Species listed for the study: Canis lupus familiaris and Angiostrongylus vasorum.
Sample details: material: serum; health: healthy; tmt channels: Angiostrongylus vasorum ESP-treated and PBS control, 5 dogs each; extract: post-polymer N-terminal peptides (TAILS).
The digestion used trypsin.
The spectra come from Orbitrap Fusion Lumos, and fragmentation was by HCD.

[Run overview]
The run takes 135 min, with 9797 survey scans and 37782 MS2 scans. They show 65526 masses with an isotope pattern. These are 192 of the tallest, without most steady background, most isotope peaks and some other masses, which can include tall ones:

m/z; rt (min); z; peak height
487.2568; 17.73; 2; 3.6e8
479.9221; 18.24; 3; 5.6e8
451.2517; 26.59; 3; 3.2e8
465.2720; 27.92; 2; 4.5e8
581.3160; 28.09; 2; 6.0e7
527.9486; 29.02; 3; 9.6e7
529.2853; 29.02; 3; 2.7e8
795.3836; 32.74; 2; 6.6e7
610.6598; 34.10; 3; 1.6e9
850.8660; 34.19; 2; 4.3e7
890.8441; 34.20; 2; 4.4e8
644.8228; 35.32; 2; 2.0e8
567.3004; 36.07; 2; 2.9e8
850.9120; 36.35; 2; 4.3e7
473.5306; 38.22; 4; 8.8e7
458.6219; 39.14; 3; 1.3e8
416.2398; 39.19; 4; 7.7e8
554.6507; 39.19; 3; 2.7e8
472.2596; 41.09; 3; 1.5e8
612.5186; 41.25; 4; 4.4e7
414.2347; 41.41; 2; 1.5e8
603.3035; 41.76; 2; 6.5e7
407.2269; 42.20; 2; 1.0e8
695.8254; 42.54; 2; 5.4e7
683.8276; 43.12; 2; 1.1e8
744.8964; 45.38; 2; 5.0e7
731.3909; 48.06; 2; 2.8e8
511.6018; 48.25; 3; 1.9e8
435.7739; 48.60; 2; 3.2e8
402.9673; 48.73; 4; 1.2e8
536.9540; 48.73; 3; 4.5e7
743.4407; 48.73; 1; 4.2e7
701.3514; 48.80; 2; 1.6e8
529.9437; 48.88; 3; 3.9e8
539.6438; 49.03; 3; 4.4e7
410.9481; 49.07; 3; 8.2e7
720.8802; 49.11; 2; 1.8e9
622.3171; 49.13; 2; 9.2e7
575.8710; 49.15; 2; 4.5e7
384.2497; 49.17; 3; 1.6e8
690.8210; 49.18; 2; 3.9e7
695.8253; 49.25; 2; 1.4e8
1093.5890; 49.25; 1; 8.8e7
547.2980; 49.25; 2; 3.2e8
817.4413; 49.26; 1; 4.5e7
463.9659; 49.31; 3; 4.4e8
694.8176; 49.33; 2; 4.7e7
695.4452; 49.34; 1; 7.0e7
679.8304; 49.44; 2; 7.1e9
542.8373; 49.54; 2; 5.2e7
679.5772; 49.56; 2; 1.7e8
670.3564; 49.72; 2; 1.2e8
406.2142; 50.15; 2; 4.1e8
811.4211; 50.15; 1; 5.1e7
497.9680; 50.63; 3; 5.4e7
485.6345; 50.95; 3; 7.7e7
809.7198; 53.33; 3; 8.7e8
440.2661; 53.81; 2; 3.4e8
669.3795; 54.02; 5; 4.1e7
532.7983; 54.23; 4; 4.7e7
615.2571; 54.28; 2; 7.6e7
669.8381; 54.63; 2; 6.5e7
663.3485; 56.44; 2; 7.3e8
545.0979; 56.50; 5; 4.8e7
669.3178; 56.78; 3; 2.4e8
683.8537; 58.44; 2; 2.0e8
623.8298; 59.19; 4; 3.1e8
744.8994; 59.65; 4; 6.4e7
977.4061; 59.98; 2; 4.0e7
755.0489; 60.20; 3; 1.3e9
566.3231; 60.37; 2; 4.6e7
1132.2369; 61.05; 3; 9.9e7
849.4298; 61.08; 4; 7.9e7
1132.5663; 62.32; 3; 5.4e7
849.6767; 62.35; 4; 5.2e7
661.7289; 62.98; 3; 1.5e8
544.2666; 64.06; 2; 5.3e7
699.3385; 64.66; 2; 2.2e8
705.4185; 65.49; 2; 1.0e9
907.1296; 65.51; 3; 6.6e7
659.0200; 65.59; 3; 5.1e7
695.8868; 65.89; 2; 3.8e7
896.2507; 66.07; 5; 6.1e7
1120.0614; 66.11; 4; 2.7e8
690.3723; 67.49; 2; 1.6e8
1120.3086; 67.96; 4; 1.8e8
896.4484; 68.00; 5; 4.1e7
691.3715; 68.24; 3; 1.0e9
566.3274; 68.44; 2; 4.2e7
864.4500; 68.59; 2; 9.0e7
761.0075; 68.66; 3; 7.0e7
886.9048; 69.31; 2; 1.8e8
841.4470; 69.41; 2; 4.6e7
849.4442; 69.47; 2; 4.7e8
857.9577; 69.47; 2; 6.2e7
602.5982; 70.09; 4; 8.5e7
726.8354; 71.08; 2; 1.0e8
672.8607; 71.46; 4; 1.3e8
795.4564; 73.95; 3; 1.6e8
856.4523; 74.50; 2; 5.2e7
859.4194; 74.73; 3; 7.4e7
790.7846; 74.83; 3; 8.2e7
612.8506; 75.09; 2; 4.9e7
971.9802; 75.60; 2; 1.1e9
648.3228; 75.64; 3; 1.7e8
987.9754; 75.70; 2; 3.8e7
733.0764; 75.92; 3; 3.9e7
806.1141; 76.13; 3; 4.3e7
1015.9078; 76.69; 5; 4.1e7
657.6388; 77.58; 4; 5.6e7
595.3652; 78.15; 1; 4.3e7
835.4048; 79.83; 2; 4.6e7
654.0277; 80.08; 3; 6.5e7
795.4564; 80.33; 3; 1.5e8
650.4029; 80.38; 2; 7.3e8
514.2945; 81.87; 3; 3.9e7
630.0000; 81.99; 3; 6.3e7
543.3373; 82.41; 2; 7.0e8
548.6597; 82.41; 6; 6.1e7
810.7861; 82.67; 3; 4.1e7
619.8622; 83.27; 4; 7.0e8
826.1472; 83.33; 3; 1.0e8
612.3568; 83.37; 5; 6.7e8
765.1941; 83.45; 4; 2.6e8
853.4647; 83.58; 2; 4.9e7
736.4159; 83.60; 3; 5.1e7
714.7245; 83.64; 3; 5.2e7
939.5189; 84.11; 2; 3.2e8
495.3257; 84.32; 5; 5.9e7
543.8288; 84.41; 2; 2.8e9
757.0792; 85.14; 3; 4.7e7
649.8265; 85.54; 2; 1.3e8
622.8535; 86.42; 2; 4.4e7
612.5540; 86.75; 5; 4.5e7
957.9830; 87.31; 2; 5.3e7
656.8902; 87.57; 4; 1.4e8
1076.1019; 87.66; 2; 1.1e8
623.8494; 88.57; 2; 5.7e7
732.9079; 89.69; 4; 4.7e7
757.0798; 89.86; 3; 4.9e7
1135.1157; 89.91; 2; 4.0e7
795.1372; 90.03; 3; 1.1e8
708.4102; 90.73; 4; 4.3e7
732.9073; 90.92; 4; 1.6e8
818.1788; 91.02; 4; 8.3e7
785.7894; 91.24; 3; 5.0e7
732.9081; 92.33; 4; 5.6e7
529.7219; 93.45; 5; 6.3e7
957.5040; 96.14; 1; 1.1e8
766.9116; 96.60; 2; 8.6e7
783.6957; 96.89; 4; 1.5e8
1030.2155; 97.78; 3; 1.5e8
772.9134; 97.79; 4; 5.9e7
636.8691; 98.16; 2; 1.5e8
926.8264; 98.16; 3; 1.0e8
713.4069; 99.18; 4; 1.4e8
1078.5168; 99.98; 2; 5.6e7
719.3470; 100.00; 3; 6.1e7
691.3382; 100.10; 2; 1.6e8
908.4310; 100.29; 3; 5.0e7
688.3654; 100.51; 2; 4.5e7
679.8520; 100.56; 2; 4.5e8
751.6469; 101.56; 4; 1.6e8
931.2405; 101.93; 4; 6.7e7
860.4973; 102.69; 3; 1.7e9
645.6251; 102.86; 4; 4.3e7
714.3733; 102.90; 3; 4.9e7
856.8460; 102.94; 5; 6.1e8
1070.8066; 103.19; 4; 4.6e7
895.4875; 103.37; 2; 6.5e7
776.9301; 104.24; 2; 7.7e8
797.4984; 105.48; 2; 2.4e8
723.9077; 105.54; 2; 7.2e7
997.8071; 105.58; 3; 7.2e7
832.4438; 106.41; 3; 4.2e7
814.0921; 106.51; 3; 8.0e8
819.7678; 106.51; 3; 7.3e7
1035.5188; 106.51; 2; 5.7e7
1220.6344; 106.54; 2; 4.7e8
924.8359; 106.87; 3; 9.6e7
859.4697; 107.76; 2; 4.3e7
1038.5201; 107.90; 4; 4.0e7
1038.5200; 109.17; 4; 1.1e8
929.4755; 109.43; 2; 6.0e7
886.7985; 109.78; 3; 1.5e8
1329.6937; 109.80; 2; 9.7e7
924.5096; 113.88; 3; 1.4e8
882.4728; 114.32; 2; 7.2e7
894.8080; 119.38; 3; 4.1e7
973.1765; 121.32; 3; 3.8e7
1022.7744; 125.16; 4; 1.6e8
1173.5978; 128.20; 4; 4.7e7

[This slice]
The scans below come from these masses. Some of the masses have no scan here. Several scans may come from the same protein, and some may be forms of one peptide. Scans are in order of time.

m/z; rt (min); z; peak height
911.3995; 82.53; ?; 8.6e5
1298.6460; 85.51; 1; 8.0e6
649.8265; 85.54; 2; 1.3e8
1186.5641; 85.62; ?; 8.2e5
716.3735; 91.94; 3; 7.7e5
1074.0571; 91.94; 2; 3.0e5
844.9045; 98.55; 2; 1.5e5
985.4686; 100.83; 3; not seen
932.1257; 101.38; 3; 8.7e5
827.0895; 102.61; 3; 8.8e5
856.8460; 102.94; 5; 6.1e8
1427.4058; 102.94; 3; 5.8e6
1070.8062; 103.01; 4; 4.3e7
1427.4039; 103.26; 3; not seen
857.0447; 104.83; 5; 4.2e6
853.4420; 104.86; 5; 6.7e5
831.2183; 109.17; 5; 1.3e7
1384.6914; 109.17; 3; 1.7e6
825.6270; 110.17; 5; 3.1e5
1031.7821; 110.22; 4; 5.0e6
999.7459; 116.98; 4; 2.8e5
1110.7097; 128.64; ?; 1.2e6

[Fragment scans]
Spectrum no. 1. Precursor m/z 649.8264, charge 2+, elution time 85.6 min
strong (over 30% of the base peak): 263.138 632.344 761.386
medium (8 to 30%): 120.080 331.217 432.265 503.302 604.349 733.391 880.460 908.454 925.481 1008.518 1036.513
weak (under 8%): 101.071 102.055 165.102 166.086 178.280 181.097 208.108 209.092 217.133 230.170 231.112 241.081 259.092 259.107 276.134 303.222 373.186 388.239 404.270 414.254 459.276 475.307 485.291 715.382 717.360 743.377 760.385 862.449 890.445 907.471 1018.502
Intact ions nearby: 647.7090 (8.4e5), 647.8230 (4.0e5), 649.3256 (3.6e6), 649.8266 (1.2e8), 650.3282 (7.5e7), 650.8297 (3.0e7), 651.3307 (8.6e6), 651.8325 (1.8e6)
Putative IDs:
#1 [+229.1629]-TTAEEFQPF: very high
Protein: Prothrombin (F2, A0A8C0PX10, Canis lupus)
Fragment annotation:
mz,ion
101.071,immonium Q
102.055,immonium E
120.080,immonium F
166.086,y1+
230.170,intact tag
241.081,internal EE-H2O
259.092,internal EE
263.138,y2+
276.134,internal FQ
303.222,a1+
331.217,b1+
373.186,y3-H2O+
404.270,a2+
414.254,b2-H2O+
432.265,b2+
475.307,a3+
485.291,b3-H2O+
503.302,b3+
604.349,a4+
632.344,b4+
733.391,a5+
743.377,b5-H2O+
761.386,b5+
880.460,a6+
890.445,b6-H2O+
908.454,b6+
1008.518,a7+
1018.502,b7-H2O+
1036.513,b7+

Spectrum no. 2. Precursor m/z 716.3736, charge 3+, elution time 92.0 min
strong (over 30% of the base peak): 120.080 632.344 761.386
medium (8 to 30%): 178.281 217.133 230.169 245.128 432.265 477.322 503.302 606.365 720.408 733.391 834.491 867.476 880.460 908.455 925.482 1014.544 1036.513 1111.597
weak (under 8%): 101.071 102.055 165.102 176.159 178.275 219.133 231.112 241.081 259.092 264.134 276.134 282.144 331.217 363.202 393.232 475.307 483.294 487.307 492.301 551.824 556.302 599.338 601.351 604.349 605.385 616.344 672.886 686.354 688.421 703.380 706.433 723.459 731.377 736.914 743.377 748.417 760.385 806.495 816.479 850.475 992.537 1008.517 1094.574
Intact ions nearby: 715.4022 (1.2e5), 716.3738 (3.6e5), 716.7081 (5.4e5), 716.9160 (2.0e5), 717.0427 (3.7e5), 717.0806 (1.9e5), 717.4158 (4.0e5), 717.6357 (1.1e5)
Relative to scan 1, this peptide measures about 848.46 Da heavier. Shared peaks include scan 1's b1+, b2+, b3+, b4+, b5+, b6+ and b7+. Moved by the same mass: scan 1's y1+ to 1014.544 (y6+ here), y2+ to 1111.597 (y7+ here).
Putative IDs:
#1 [+229.1629]-TTAEEFQPFFNEK[+229.1629]T: very high
Protein: Prothrombin (F2, A0A8C0PX10, Canis lupus)
Fragment annotation:
mz,ion
101.071,immonium Q
102.055,y1-H2O+
120.080,immonium F
217.133,internal PF-CO
230.169,intact tag
241.081,internal EE-H2O
245.128,internal PF
259.092,internal EE
276.134,internal FQ
331.217,b1+
432.265,b2+
475.307,a3+
477.322,y2+
487.307,internal EK[+229.1629]
503.302,b3+
556.302,y7++
601.351,internal NEK[+229.1629]
604.349,a4+
606.365,y3+
632.344,b4+
703.380,y4-NH3+
720.408,y4+
733.391,a5+
743.377,b5-H2O+
748.417,internal FNEK[+229.1629]
761.386,b5+
867.476,y5+
880.460,a6+
908.455,b6+
992.537,internal PFFNEK[+229.1629]
1008.517,a7+
1014.544,y6+
1036.513,b7+
1094.574,y7-NH3+
1111.597,y7+

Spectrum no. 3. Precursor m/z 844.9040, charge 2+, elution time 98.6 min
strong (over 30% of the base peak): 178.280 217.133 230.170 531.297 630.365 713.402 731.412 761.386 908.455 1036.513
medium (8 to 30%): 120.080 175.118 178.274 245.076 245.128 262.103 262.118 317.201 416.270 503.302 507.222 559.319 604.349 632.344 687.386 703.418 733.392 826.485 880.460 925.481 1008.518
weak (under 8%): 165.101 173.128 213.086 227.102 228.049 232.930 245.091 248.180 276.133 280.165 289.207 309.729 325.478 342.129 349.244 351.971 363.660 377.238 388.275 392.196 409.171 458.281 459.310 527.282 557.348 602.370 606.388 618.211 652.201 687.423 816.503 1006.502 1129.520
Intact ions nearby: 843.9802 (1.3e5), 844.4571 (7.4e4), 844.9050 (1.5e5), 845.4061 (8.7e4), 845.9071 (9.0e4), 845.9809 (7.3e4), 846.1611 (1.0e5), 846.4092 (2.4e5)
Against scan 1, this peptide measures about 390.16 Da heavier. The peaks in common include that scan's b3+, b4+, b5+, b6+ and b7+.
Putative IDs:
#1 [+229.1629]-TTAEEFQPFFNE: very high
Protein: Prothrombin (F2, A0A8C0PX10, Canis lupus)
Fragment annotation:
mz,ion
120.080,immonium F
230.170,intact tag
245.076,y2-NH3+
262.103,y2+
392.196,internal PFF
409.171,y3+
503.302,b3+
604.349,a4+
632.344,b4+
733.392,a5+
761.386,b5+
880.460,a6+
908.455,b6+
1008.518,a7+
1036.513,b7+

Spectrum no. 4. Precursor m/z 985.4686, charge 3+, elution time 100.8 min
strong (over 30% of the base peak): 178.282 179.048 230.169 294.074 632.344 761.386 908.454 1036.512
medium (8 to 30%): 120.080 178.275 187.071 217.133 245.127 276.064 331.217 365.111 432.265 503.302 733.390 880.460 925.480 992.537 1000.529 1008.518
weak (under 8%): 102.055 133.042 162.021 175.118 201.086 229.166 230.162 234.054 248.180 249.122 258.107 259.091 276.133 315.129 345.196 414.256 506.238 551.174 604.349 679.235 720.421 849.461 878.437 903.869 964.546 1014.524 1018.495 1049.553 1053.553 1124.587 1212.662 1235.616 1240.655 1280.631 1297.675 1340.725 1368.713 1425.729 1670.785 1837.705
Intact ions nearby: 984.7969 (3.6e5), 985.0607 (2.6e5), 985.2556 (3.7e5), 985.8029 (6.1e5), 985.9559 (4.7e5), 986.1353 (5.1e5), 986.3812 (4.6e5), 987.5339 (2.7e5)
Relative to scan 2, this peptide measures about 807.29 Da heavier. Shared peaks include scan 2's b1+, b2+, b3+, b4+, b5+, b6+ and b7+.
Putative IDs:
#1 [+229.1629]-TTAEEFQPFFNEK[+229.1629]TFGAGEADC[+57.0215]: very high
Protein: Prothrombin (F2, A0A8C0PX10, Canis lupus)
Fragment annotation:
mz,ion
102.055,immonium E
120.080,immonium F
133.042,immonium C(cam)
179.048,y1+
187.071,internal GE
201.086,internal AE
217.133,internal PF-CO
230.169,intact tag
245.127,internal PF
249.122,internal TF
258.107,internal AGE
259.091,internal EE
276.064,y2-H2O+
276.133,internal FQ
294.074,y2+
315.129,internal GAGE
331.217,b1+
365.111,y3+
414.256,b2-H2O+
432.265,b2+
503.302,b3+
506.238,internal PFFN
551.174,y5+
604.349,a4+
632.344,b4+
679.235,y7+
733.390,a5+
761.386,b5+
880.460,a6+
908.454,b6+
992.537,internal PFFNEK[+229.1629]
1008.518,a7+
1014.524,b13++
1018.495,b7-H2O+
1036.512,b7+
1280.631,b9+
1670.785,b12+

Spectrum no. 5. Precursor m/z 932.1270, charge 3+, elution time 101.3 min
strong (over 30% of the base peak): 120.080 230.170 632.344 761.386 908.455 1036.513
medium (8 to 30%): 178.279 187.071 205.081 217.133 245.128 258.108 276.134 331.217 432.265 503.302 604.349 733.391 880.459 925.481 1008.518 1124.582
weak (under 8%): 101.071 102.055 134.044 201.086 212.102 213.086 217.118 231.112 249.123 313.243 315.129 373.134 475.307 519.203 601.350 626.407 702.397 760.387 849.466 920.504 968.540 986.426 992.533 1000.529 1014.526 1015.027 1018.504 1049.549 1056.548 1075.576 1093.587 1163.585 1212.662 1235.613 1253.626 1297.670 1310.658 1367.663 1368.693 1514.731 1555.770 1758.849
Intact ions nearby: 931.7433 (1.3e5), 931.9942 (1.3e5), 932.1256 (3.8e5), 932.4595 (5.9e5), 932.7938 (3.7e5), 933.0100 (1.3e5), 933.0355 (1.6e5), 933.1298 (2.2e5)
Relative to scan 4, this peptide measures about 160.02 Da lighter. Shared peaks include scan 4's b1+, b2+, b3+, b4+, b5+, b6+, b7+ and b13++. Moved by the same mass: that scan's y2+ to 134.044 (y1+ here), y3+ to 205.081 (y2+ here), y7+ to 519.203 (y6+ here).
Putative IDs:
#1 [+229.1629]-TTAEEFQPFFNEK[+229.1629]TFGAGEAD: very high
Protein: Prothrombin (F2, A0A8C0PX10, Canis lupus)
Fragment annotation:
mz,ion
101.071,immonium Q
102.055,immonium E
120.080,immonium F
134.044,y1+
187.071,y2-H2O+
201.086,internal AE
205.081,y2+
217.133,internal PF-CO
230.170,intact tag
231.112,internal TF-H2O
245.128,internal PF
249.123,internal TF
258.108,internal AGE
276.134,internal FQ
315.129,internal GAGE
331.217,b1+
373.134,y4-H2O+
432.265,b2+
475.307,a3+
503.302,b3+
519.203,y6+
601.350,internal NEK[+229.1629]
604.349,a4+
632.344,b4+
702.397,internal NEK[+229.1629]T
733.391,a5+
761.386,b5+
880.459,a6+
908.455,b6+
992.533,internal PFFNEK[+229.1629]
1008.518,a7+
1014.526,b13++
1018.504,b7-H2O+
1036.513,b7+
1124.582,y9+
1235.613,y10-H2O+
1253.626,y10+
1367.663,y11+
1514.731,y12+
1758.849,y14+

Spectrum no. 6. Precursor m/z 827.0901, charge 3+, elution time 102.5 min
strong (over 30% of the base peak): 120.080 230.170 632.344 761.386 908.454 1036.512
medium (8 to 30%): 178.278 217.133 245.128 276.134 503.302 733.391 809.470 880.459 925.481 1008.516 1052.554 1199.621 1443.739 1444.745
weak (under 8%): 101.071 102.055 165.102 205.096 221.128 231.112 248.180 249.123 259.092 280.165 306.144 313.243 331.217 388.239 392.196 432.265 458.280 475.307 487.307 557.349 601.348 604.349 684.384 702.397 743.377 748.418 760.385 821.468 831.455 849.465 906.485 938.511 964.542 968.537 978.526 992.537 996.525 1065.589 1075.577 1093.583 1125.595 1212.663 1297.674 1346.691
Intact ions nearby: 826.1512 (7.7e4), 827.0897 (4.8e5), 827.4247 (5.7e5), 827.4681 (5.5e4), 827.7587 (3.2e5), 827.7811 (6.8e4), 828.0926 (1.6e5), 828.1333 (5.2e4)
Against scan 5, the neutral mass is about 315.11 Da lighter. Recurring here: scan 5's b1+, b2+, b3+, b4+, b5+, b6+ and b7+. Shifted by that mass: scan 5's y9+ to 809.470 (y6+ here), y10+ to 938.511 (y7+ here), y11+ to 1052.554 (y8+ here), y12+ to 1199.621 (y9+ here), y14+ to 1443.739 (y11+ here).
Putative IDs:
#1 [+229.1629]-TTAEEFQPFFNEK[+229.1629]TFGAG: very high
Protein: Prothrombin (F2, A0A8C0PX10, Canis lupus)
Fragment annotation:
mz,ion
101.071,immonium Q
102.055,immonium E
120.080,immonium F
205.096,internal FG
217.133,internal PF-CO
221.128,internal TF-CO
230.170,intact tag
231.112,internal TF-H2O
245.128,internal PF
249.123,internal TF
259.092,internal EE
276.134,internal FQ
306.144,internal TFG
331.217,b1+
392.196,internal PFF
432.265,b2+
475.307,a3+
487.307,internal EK[+229.1629]
503.302,b3+
601.348,internal NEK[+229.1629]
604.349,a4+
632.344,b4+
702.397,internal NEK[+229.1629]T
733.391,a5+
743.377,b5-H2O+
748.418,internal FNEK[+229.1629]
761.386,b5+
809.470,y6+
880.459,a6+
908.454,b6+
938.511,y7+
992.537,internal PFFNEK[+229.1629]
1008.516,a7+
1036.512,b7+
1052.554,y8+
1199.621,y9+
1346.691,y10+
1443.739,y11+
1444.745,y11+ M+1

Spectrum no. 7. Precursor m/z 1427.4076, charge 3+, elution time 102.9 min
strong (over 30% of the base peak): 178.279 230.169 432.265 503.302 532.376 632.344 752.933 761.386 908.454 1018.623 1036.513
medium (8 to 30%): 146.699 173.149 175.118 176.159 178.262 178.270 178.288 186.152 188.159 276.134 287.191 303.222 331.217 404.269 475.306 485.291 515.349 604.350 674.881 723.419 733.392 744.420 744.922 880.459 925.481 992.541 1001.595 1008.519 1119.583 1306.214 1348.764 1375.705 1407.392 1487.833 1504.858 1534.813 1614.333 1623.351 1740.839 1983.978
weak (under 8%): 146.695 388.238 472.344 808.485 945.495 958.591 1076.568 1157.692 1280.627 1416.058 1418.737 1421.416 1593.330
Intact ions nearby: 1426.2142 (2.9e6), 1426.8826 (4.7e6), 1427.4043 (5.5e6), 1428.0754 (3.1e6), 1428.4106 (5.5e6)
Compared with scan 4, this peptide measures about 1325.82 Da heavier. Recurring here: that scan's b1+, b2+, b3+, b4+, b5+, b6+, b7+ and b9+. Moved by the same mass: scan 4's y1+ to 1504.858 (y10+ here).
Putative IDs:
#1 [+229.1629]-TTAEEFQPFFNEK[+229.1629]TFGAGEADC[+57.0215]GLRPLFEK[+229.1629]R: high
Protein: Prothrombin (F2, A0A8C0PX10, Canis lupus)
Fragment annotation:
mz,ion
175.118,y1+
230.169,intact tag
276.134,internal FQ
303.222,a1+
331.217,b1+
404.269,a2+
432.265,b2+
475.306,a3+
485.291,b3-H2O+
503.302,b3+
515.349,y2-NH3+
532.376,y2+
604.350,a4+
632.344,b4+
733.392,a5+
744.420,y10-NH3++
744.922,y10-NH3++ M+1
752.933,y10++
761.386,b5+
808.485,y4+
880.459,a6+
908.454,b6+
992.541,internal PFFNEK[+229.1629]
1001.595,y6-NH3+
1008.519,a7+
1018.623,y6+
1036.513,b7+
1076.568,y17++
1157.692,y7-NH3+
1280.627,b9+
1418.737,y21-NH3++
1487.833,y10-NH3+
1504.858,y10+
1614.333,y24-NH3++

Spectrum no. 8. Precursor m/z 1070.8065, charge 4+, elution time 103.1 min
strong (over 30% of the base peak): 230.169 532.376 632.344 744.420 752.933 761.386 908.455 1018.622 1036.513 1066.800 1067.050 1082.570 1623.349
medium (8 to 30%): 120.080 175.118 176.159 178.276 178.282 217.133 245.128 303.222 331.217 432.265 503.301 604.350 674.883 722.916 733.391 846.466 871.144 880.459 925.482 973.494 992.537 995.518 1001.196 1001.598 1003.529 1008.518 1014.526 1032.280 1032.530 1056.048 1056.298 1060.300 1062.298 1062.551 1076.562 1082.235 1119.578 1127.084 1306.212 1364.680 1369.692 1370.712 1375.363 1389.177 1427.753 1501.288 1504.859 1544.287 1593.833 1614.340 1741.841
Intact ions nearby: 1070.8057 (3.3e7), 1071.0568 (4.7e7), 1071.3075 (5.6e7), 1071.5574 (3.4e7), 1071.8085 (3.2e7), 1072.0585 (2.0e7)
The same neutral mass as scan 7, in a different charge state and at about the same time. The peaks in common include that scan's b6+, b7+, y1+, y2+, y6+, y10+, y10++ and y17++.
Putative IDs:
#1 [+229.1629]-TTAEEFQPFFNEK[+229.1629]TFGAGEADC[+57.0215]GLRPLFEK[+229.1629]R: high
Protein: Prothrombin (F2, A0A8C0PX10, Canis lupus)
Fragment annotation:
mz,ion
120.080,immonium F
175.118,y1+
217.133,internal PF-CO
230.169,intact tag
245.128,internal PF
303.222,a1+
331.217,b1+
432.265,b2+
503.301,b3+
532.376,y2+
604.350,a4+
632.344,b4+
733.391,a5+
744.420,y10-NH3++
752.933,y10++
761.386,b5+
880.459,a6+
908.455,b6+
992.537,internal PFFNEK[+229.1629]
1001.598,y6-NH3+
1008.518,a7+
1014.526,b13++
1018.622,y6+
1036.513,b7+
1056.048,b14-H2O++
1076.562,y17++
1082.235,y24+++
1127.084,y18++
1504.859,y10+
1614.340,y24-NH3++

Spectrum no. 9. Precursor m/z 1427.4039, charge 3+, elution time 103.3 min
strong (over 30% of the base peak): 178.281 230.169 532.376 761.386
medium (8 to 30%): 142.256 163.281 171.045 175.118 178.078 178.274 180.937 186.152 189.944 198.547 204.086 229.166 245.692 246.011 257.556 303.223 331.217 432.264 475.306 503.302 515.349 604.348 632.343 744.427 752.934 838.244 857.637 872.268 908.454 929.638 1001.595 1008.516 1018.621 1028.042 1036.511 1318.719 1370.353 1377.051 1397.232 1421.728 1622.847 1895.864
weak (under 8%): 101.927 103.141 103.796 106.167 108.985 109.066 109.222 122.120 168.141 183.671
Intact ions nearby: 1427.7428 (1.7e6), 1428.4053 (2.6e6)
Same neutral mass as scan 8, at another charge and at about the same time. The peaks in common include scan 8's b4+, b5+, b6+, b7+, y1+, y2+, y6+ and y10++.
Putative IDs:
#1 [+229.1629]-TTAEEFQPFFNEK[+229.1629]TFGAGEADC[+57.0215]GLRPLFEK[+229.1629]R: high
Protein: Prothrombin (F2, A0A8C0PX10, Canis lupus)
Fragment annotation:
mz,ion
175.118,y1+
230.169,intact tag
303.223,a1+
331.217,b1+
432.264,b2+
475.306,a3+
503.302,b3+
515.349,y2-NH3+
532.376,y2+
604.348,a4+
632.343,b4+
752.934,y10++
761.386,b5+
908.454,b6+
1001.595,y6-NH3+
1008.516,a7+
1018.621,y6+
1036.511,b7+
1421.728,parent-NH3+++
1622.847,y24++

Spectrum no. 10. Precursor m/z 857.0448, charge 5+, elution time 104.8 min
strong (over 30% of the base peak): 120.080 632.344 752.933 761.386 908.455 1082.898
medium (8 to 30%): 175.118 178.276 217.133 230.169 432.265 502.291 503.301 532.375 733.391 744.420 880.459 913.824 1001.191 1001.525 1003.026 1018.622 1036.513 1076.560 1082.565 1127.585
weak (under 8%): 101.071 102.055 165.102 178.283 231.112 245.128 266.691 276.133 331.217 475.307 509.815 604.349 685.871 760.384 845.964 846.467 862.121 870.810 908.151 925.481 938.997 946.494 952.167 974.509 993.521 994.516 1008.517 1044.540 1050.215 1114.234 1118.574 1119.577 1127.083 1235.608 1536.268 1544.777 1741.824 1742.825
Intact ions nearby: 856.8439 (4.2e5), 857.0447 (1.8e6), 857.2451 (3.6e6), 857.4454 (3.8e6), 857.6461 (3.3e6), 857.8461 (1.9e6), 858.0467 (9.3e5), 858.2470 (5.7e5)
Relative to scan 7, this peptide measures about 0.99 Da heavier. Recurring here: scan 7's b5+, b6+, b7+, y1+, y2+, y6+, y10++ and y17++.
Putative IDs:
#1 [+229.1629]-TTAEEFQPFFN[+0.9840]EK[+229.1629]TFGAGEADC[+57.0215]GLRPLFEK[+229.1629]R: moderate
#2 [+229.1629]-TTAEEFQPFFNEK[+229.1629]TFGAGEADC[+57.0215]GLRPLFEK[+229.1629]R as its M+1 isotope: very low
Protein: Prothrombin (F2, A0A8C0PX10, Canis lupus)
Fragment annotation for the first candidate:
mz,ion
101.071,immonium Q
102.055,immonium E
120.080,immonium F
175.118,y1+
217.133,internal PF-CO
230.169,intact tag
245.128,internal PF
266.691,y2++
276.133,internal FQ
331.217,b1+
432.265,b2+
475.307,a3+
502.291,y10+++
503.301,b3+
509.815,y6++
532.375,y2+
604.349,a4+
632.344,b4+
733.391,a5+
744.420,y10-NH3++
752.933,y10++
761.386,b5+
845.964,y12++
846.467,y12++ M+1
870.810,y19+++
880.459,a6+
908.455,b6+
913.824,y20+++
938.997,y14++
952.167,y21+++
974.509,y15++
993.521,internal PFFN[+0.9840]EK[+229.1629]
994.516,y16-NH3++
1001.191,y22+++
1001.525,y22+++ M+1
1003.026,y16++
1008.517,a7+
1018.622,y6+
1036.513,b7+
1050.215,y23+++
1076.560,y17++
1082.565,y24+++
1082.898,y24+++ M+1
1118.574,y18-NH3++
1127.083,y18++
1127.585,y18++ M+1

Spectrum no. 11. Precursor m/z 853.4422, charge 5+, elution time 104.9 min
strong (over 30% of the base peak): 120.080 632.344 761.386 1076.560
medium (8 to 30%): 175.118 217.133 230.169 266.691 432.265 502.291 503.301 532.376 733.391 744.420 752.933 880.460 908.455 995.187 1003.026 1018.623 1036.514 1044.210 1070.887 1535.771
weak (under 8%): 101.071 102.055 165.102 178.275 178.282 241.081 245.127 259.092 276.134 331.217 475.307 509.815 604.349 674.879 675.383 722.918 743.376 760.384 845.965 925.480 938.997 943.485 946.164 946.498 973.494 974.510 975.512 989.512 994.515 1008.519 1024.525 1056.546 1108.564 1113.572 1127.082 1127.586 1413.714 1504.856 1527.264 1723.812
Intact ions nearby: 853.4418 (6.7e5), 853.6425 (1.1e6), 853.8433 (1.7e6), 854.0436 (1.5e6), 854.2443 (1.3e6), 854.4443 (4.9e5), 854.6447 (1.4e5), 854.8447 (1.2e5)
Against scan 9, the neutral mass is about 17.02 Da lighter. Shared peaks include scan 9's b4+, b5+, b6+, b7+, y1+, y2+, y6+ and y10++.
Putative IDs:
#1 [+229.1629]-TTAEEFQPFFN[-17.0265]EK[+229.1629]TFGAGEADC[+57.0215]GLRPLFEK[+229.1629]R: moderate
Protein: Prothrombin (F2, A0A8C0PX10, Canis lupus), if the peptide is right
Fragment annotation:
mz,ion
101.071,immonium Q
102.055,immonium E
120.080,immonium F
175.118,y1+
217.133,internal PF-CO
230.169,intact tag
241.081,internal EE-H2O
245.127,internal PF
259.092,internal EE
266.691,y2++
276.134,internal FQ
331.217,b1+
432.265,b2+
475.307,a3+
502.291,y10+++
503.301,b3+
509.815,y6++
532.376,y2+
604.349,a4+
632.344,b4+
733.391,a5+
743.376,b5-H2O+
744.420,y10-NH3++
752.933,y10++
761.386,b5+
845.965,y12++
880.460,a6+
908.455,b6+
938.997,y14++
946.164,y21+++
946.498,y21+++ M+1
974.510,y15++
975.512,internal PFFN[-17.0265]EK[+229.1629]
994.515,y16-NH3++
995.187,y22+++
1003.026,y16++
1008.519,a7+
1018.623,y6+
1036.514,b7+
1044.210,y23+++
1076.560,y17++
1127.082,y18++
1127.586,y18++ M+1
1504.856,y10+

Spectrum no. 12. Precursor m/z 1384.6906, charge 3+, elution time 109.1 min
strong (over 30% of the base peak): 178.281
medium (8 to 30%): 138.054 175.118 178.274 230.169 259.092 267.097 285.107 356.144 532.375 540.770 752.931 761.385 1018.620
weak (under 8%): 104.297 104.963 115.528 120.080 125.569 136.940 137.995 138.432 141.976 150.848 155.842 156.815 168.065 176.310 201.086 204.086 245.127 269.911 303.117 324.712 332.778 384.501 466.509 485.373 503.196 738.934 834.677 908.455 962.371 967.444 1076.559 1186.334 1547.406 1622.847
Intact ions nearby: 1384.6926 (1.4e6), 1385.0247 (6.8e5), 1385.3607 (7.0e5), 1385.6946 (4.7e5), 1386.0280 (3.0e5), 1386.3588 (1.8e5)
Putative IDs:
#1 [+229.1629]-TTAEEFQPFFNEK[+100.0160]TFGAGEADC[+57.0215]GLRPLFEK[+229.1629]R as its M+1 isotope: low
Protein: Prothrombin (F2, A0A8C0PX10, Canis lupus), if the peptide is right
Fragment annotation:
mz,ion
120.080,immonium F
175.118,y1+
230.169,intact tag
532.375,y2+
752.931,y10++
761.385,b5+
908.455,b6+
1018.620,y6+
1076.559,y17++

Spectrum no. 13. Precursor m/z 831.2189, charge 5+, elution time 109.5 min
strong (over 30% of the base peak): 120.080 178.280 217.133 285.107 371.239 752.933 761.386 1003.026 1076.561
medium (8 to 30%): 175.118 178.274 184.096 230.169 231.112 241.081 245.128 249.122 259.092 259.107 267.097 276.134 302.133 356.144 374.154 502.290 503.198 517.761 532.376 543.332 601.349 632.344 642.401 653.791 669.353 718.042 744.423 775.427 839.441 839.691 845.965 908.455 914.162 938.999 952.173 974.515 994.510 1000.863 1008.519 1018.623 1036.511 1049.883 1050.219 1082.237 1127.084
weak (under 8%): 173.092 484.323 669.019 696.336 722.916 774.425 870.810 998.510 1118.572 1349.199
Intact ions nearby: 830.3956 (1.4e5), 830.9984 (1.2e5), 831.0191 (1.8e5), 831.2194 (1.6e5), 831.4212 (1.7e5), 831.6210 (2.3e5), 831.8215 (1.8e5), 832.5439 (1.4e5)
Putative IDs:
#1 [+229.1629]-TTAEEFQPFFNEK[+100.0160]TFGAGEADC[+57.0215]GLRPLFEK[+229.1629]R as its M+1 isotope: low
Protein: Prothrombin (F2, A0A8C0PX10, Canis lupus), if the peptide is right
Fragment annotation:
mz,ion
120.080,immonium F
173.092,internal TA
175.118,y1+
217.133,internal PF-CO
230.169,intact tag
231.112,internal TF-H2O
241.081,internal EE-H2O
245.128,internal PF
249.122,internal TF
259.092,internal EE
276.134,internal FQ
302.133,internal TAE
502.290,y10+++
532.376,y2+
632.344,b4+
669.019,y16+++
669.353,y16+++ M+1
718.042,y17+++
744.423,y10-NH3++
752.933,y10++
761.386,b5+
845.965,y12++
908.455,b6+
938.999,y14++
974.515,y15++
994.510,y16-NH3++
1003.026,y16++
1008.519,a7+
1018.623,y6+
1036.511,b7+
1076.561,y17++
1118.572,y18-NH3++
1127.084,y18++

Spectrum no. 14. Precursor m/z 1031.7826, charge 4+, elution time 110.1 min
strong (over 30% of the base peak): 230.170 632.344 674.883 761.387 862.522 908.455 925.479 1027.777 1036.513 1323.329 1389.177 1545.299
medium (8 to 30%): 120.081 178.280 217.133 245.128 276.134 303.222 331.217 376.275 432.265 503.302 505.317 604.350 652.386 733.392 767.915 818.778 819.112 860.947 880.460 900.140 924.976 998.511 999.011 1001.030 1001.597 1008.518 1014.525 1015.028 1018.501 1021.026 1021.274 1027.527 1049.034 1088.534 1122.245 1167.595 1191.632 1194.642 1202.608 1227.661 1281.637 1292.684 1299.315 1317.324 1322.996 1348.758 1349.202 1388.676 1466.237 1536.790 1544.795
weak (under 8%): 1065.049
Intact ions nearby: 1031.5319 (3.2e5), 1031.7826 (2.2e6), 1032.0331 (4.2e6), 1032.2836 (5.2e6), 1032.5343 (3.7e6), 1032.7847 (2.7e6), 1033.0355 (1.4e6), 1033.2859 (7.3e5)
Against scan 9, the neutral mass is about 156.09 Da lighter. Shared peaks include scan 9's b1+, b2+, b3+, b4+, b5+, b6+ and b7+. Shifted by that mass, divided by the ion's charge: that scan's y6+ to 862.522 (y5+ here), y10++ to 674.883 (y9++ here), y24++ to 1544.795 (y23++ here).
Putative IDs:
#1 [+229.1629]-TTAEEFQPFFNEK[+229.1629]TFGAGEADC[+57.0215]GLRPLFEK[+229.1629]: very high
Protein: Prothrombin (F2, A0A8C0PX10, Canis lupus)
Fragment annotation:
mz,ion
120.081,immonium F
217.133,internal PF-CO
230.170,intact tag
245.128,internal PF
276.134,internal FQ
303.222,a1+
331.217,b1+
376.275,y1+
432.265,b2+
503.302,b3+
505.317,y2+
604.350,a4+
632.344,b4+
652.386,y3+
674.883,y9++
733.392,a5+
761.387,b5+
767.915,y11++
818.778,y18+++
819.112,y18+++ M+1
860.947,y13++
862.522,y5+
880.460,a6+
908.455,b6+
924.976,y15++
998.511,y16++
999.011,y16++ M+1
1001.597,y6-NH3+
1008.518,a7+
1014.525,b13++
1015.028,b13++ M+1
1018.501,b7-H2O+
1027.527,parent-NH3++++
1027.777,parent-NH3++++ M+1
1036.513,b7+
1049.034,y17++
1065.049,b14++
1202.608,b17++
1227.661,y18++
1348.758,y9+
1349.202,y20++
1388.676,b21++
1389.177,b21++ M+1
1544.795,y23++

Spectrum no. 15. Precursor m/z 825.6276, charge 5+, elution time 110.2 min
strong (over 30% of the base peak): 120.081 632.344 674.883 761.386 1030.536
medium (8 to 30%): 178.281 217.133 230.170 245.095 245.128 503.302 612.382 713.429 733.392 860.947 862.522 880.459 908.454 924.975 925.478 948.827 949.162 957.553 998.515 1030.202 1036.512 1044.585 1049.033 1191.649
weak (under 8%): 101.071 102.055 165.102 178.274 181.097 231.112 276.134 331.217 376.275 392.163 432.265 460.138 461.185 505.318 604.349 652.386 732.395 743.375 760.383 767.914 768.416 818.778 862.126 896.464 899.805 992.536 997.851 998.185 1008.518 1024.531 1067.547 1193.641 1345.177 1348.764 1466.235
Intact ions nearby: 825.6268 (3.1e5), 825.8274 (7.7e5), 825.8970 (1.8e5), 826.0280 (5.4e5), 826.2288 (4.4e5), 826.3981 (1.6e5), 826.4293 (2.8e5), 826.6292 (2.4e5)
The same neutral mass as scan 14, at another charge and at about the same time. The peaks in common include scan 14's y9+, y9++, y11++, y13++, y15++, y16++, y17++ and y18+++.
Putative IDs:
#1 [+229.1629]-TTAEEFQPFFNEK[+229.1629]TFGAGEADC[+57.0215]GLRPLFEK[+229.1629]: very high
Protein: Prothrombin (F2, A0A8C0PX10, Canis lupus)
Fragment annotation:
mz,ion
101.071,immonium Q
102.055,immonium E
120.081,immonium F
217.133,internal PF-CO
230.170,intact tag
245.128,internal PF
276.134,internal FQ
331.217,b1+
376.275,y1+
432.265,b2+
503.302,b3+
505.318,y2+
604.349,a4+
632.344,b4+
652.386,y3+
674.883,y9++
732.395,y10++
733.392,a5+
743.375,b5-H2O+
761.386,b5+
767.914,y11++
768.416,y11++ M+1
818.778,y18+++
860.947,y13++
862.522,y5+
880.459,a6+
896.464,y14++
899.805,y20+++
908.454,b6+
924.975,y15++
925.478,y15++ M+1
948.827,y21+++
949.162,y21+++ M+1
992.536,internal PFFNEK[+229.1629]
997.851,y22+++
998.185,y22+++ M+1
998.515,y16++
1008.518,a7+
1030.202,y23+++
1030.536,y23+++ M+1
1036.512,b7+
1049.033,y17++
1348.764,y9+

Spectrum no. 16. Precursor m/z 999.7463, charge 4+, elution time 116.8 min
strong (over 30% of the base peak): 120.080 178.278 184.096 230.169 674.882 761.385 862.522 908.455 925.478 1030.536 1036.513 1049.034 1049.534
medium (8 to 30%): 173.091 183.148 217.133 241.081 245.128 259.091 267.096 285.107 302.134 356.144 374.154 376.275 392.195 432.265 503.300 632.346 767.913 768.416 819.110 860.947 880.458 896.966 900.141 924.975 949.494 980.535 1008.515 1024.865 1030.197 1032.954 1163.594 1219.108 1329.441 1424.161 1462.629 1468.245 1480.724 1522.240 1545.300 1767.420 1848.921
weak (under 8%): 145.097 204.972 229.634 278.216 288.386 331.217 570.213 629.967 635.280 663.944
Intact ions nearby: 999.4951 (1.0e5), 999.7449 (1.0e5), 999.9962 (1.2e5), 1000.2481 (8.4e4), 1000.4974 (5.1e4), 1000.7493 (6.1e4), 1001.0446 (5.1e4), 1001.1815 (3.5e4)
Putative IDs:
#1 [+229.1629]-TTAEEFQPFFNEK[+100.0160]TFGAGEADC[+57.0215]GLRPLFEK[+229.1629] as its M+1 isotope: low
Protein: Prothrombin (F2, A0A8C0PX10, Canis lupus), if the peptide is right
Fragment annotation:
mz,ion
120.080,immonium F
230.169,intact tag
302.134,internal TAE
331.217,b1+
376.275,y1+
392.195,internal PFF
432.265,b2+
503.300,b3+
632.346,b4+
635.280,internal PFFNE
674.882,y9++
761.385,b5+
767.913,y11++
768.416,y11++ M+1
860.947,y13++
862.522,y5+
880.458,a6+
908.455,b6+
924.975,y15++
925.478,y15++ M+1
1008.515,a7+
1036.513,b7+
1049.034,y17++
1049.534,y17++ M+1

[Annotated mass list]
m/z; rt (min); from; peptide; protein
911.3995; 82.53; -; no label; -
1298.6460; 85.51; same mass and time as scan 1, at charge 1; [+229.1629]-TTAEEFQPF; Prothrombin (A0A8C0PX10)
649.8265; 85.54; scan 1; [+229.1629]-TTAEEFQPF; Prothrombin (A0A8C0PX10)
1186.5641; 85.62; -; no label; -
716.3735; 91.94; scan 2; [+229.1629]-TTAEEFQPFFNEK[+229.1629]T; Prothrombin (A0A8C0PX10)
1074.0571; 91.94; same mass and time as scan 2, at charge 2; [+229.1629]-TTAEEFQPFFNEK[+229.1629]T; Prothrombin (A0A8C0PX10)
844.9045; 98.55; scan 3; [+229.1629]-TTAEEFQPFFNE; Prothrombin (A0A8C0PX10)
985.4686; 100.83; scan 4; [+229.1629]-TTAEEFQPFFNEK[+229.1629]TFGAGEADC[+57.0215]; Prothrombin (A0A8C0PX10)
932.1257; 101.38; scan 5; [+229.1629]-TTAEEFQPFFNEK[+229.1629]TFGAGEAD; Prothrombin (A0A8C0PX10)
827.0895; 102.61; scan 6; [+229.1629]-TTAEEFQPFFNEK[+229.1629]TFGAG; Prothrombin (A0A8C0PX10)
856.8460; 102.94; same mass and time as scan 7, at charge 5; [+229.1629]-TTAEEFQPFFNEK[+229.1629]TFGAGEADC[+57.0215]GLRPLFEK[+229.1629]R; Prothrombin (A0A8C0PX10)
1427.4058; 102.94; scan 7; [+229.1629]-TTAEEFQPFFNEK[+229.1629]TFGAGEADC[+57.0215]GLRPLFEK[+229.1629]R; Prothrombin (A0A8C0PX10)
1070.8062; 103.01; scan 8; [+229.1629]-TTAEEFQPFFNEK[+229.1629]TFGAGEADC[+57.0215]GLRPLFEK[+229.1629]R; Prothrombin (A0A8C0PX10)
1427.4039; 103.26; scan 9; [+229.1629]-TTAEEFQPFFNEK[+229.1629]TFGAGEADC[+57.0215]GLRPLFEK[+229.1629]R; Prothrombin (A0A8C0PX10)
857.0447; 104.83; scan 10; [+229.1629]-TTAEEFQPFFN[+0.9840]EK[+229.1629]TFGAGEADC[+57.0215]GLRPLFEK[+229.1629]R (uncertain); Prothrombin (A0A8C0PX10)
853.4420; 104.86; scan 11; [+229.1629]-TTAEEFQPFFN[-17.0265]EK[+229.1629]TFGAGEADC[+57.0215]GLRPLFEK[+229.1629]R (uncertain); Prothrombin (A0A8C0PX10), if the peptide is right
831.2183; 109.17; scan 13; [+229.1629]-TTAEEFQPFFNEK[+100.0160]TFGAGEADC[+57.0215]GLRPLFEK[+229.1629]R as its M+1 isotope (only a guess); Prothrombin (A0A8C0PX10), if the peptide is right
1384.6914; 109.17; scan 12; [+229.1629]-TTAEEFQPFFNEK[+100.0160]TFGAGEADC[+57.0215]GLRPLFEK[+229.1629]R as its M+1 isotope (only a guess); Prothrombin (A0A8C0PX10), if the peptide is right
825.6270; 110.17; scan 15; [+229.1629]-TTAEEFQPFFNEK[+229.1629]TFGAGEADC[+57.0215]GLRPLFEK[+229.1629]; Prothrombin (A0A8C0PX10)
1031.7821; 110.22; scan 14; [+229.1629]-TTAEEFQPFFNEK[+229.1629]TFGAGEADC[+57.0215]GLRPLFEK[+229.1629]; Prothrombin (A0A8C0PX10)
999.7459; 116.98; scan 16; [+229.1629]-TTAEEFQPFFNEK[+100.0160]TFGAGEADC[+57.0215]GLRPLFEK[+229.1629] as its M+1 isotope (only a guess); Prothrombin (A0A8C0PX10), if the peptide is right
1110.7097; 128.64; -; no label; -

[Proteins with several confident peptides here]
- Scans 1, 2, 3, 4, 5, 6, 7, 8, 9, 10, 14 and 15: 8 peptides of Prothrombin (F2, A0A8C0PX10, Canis lupus). These scans cover residues 314-344 of its 621 residues. Scans 11, 12, 13 and 16 may belong here too.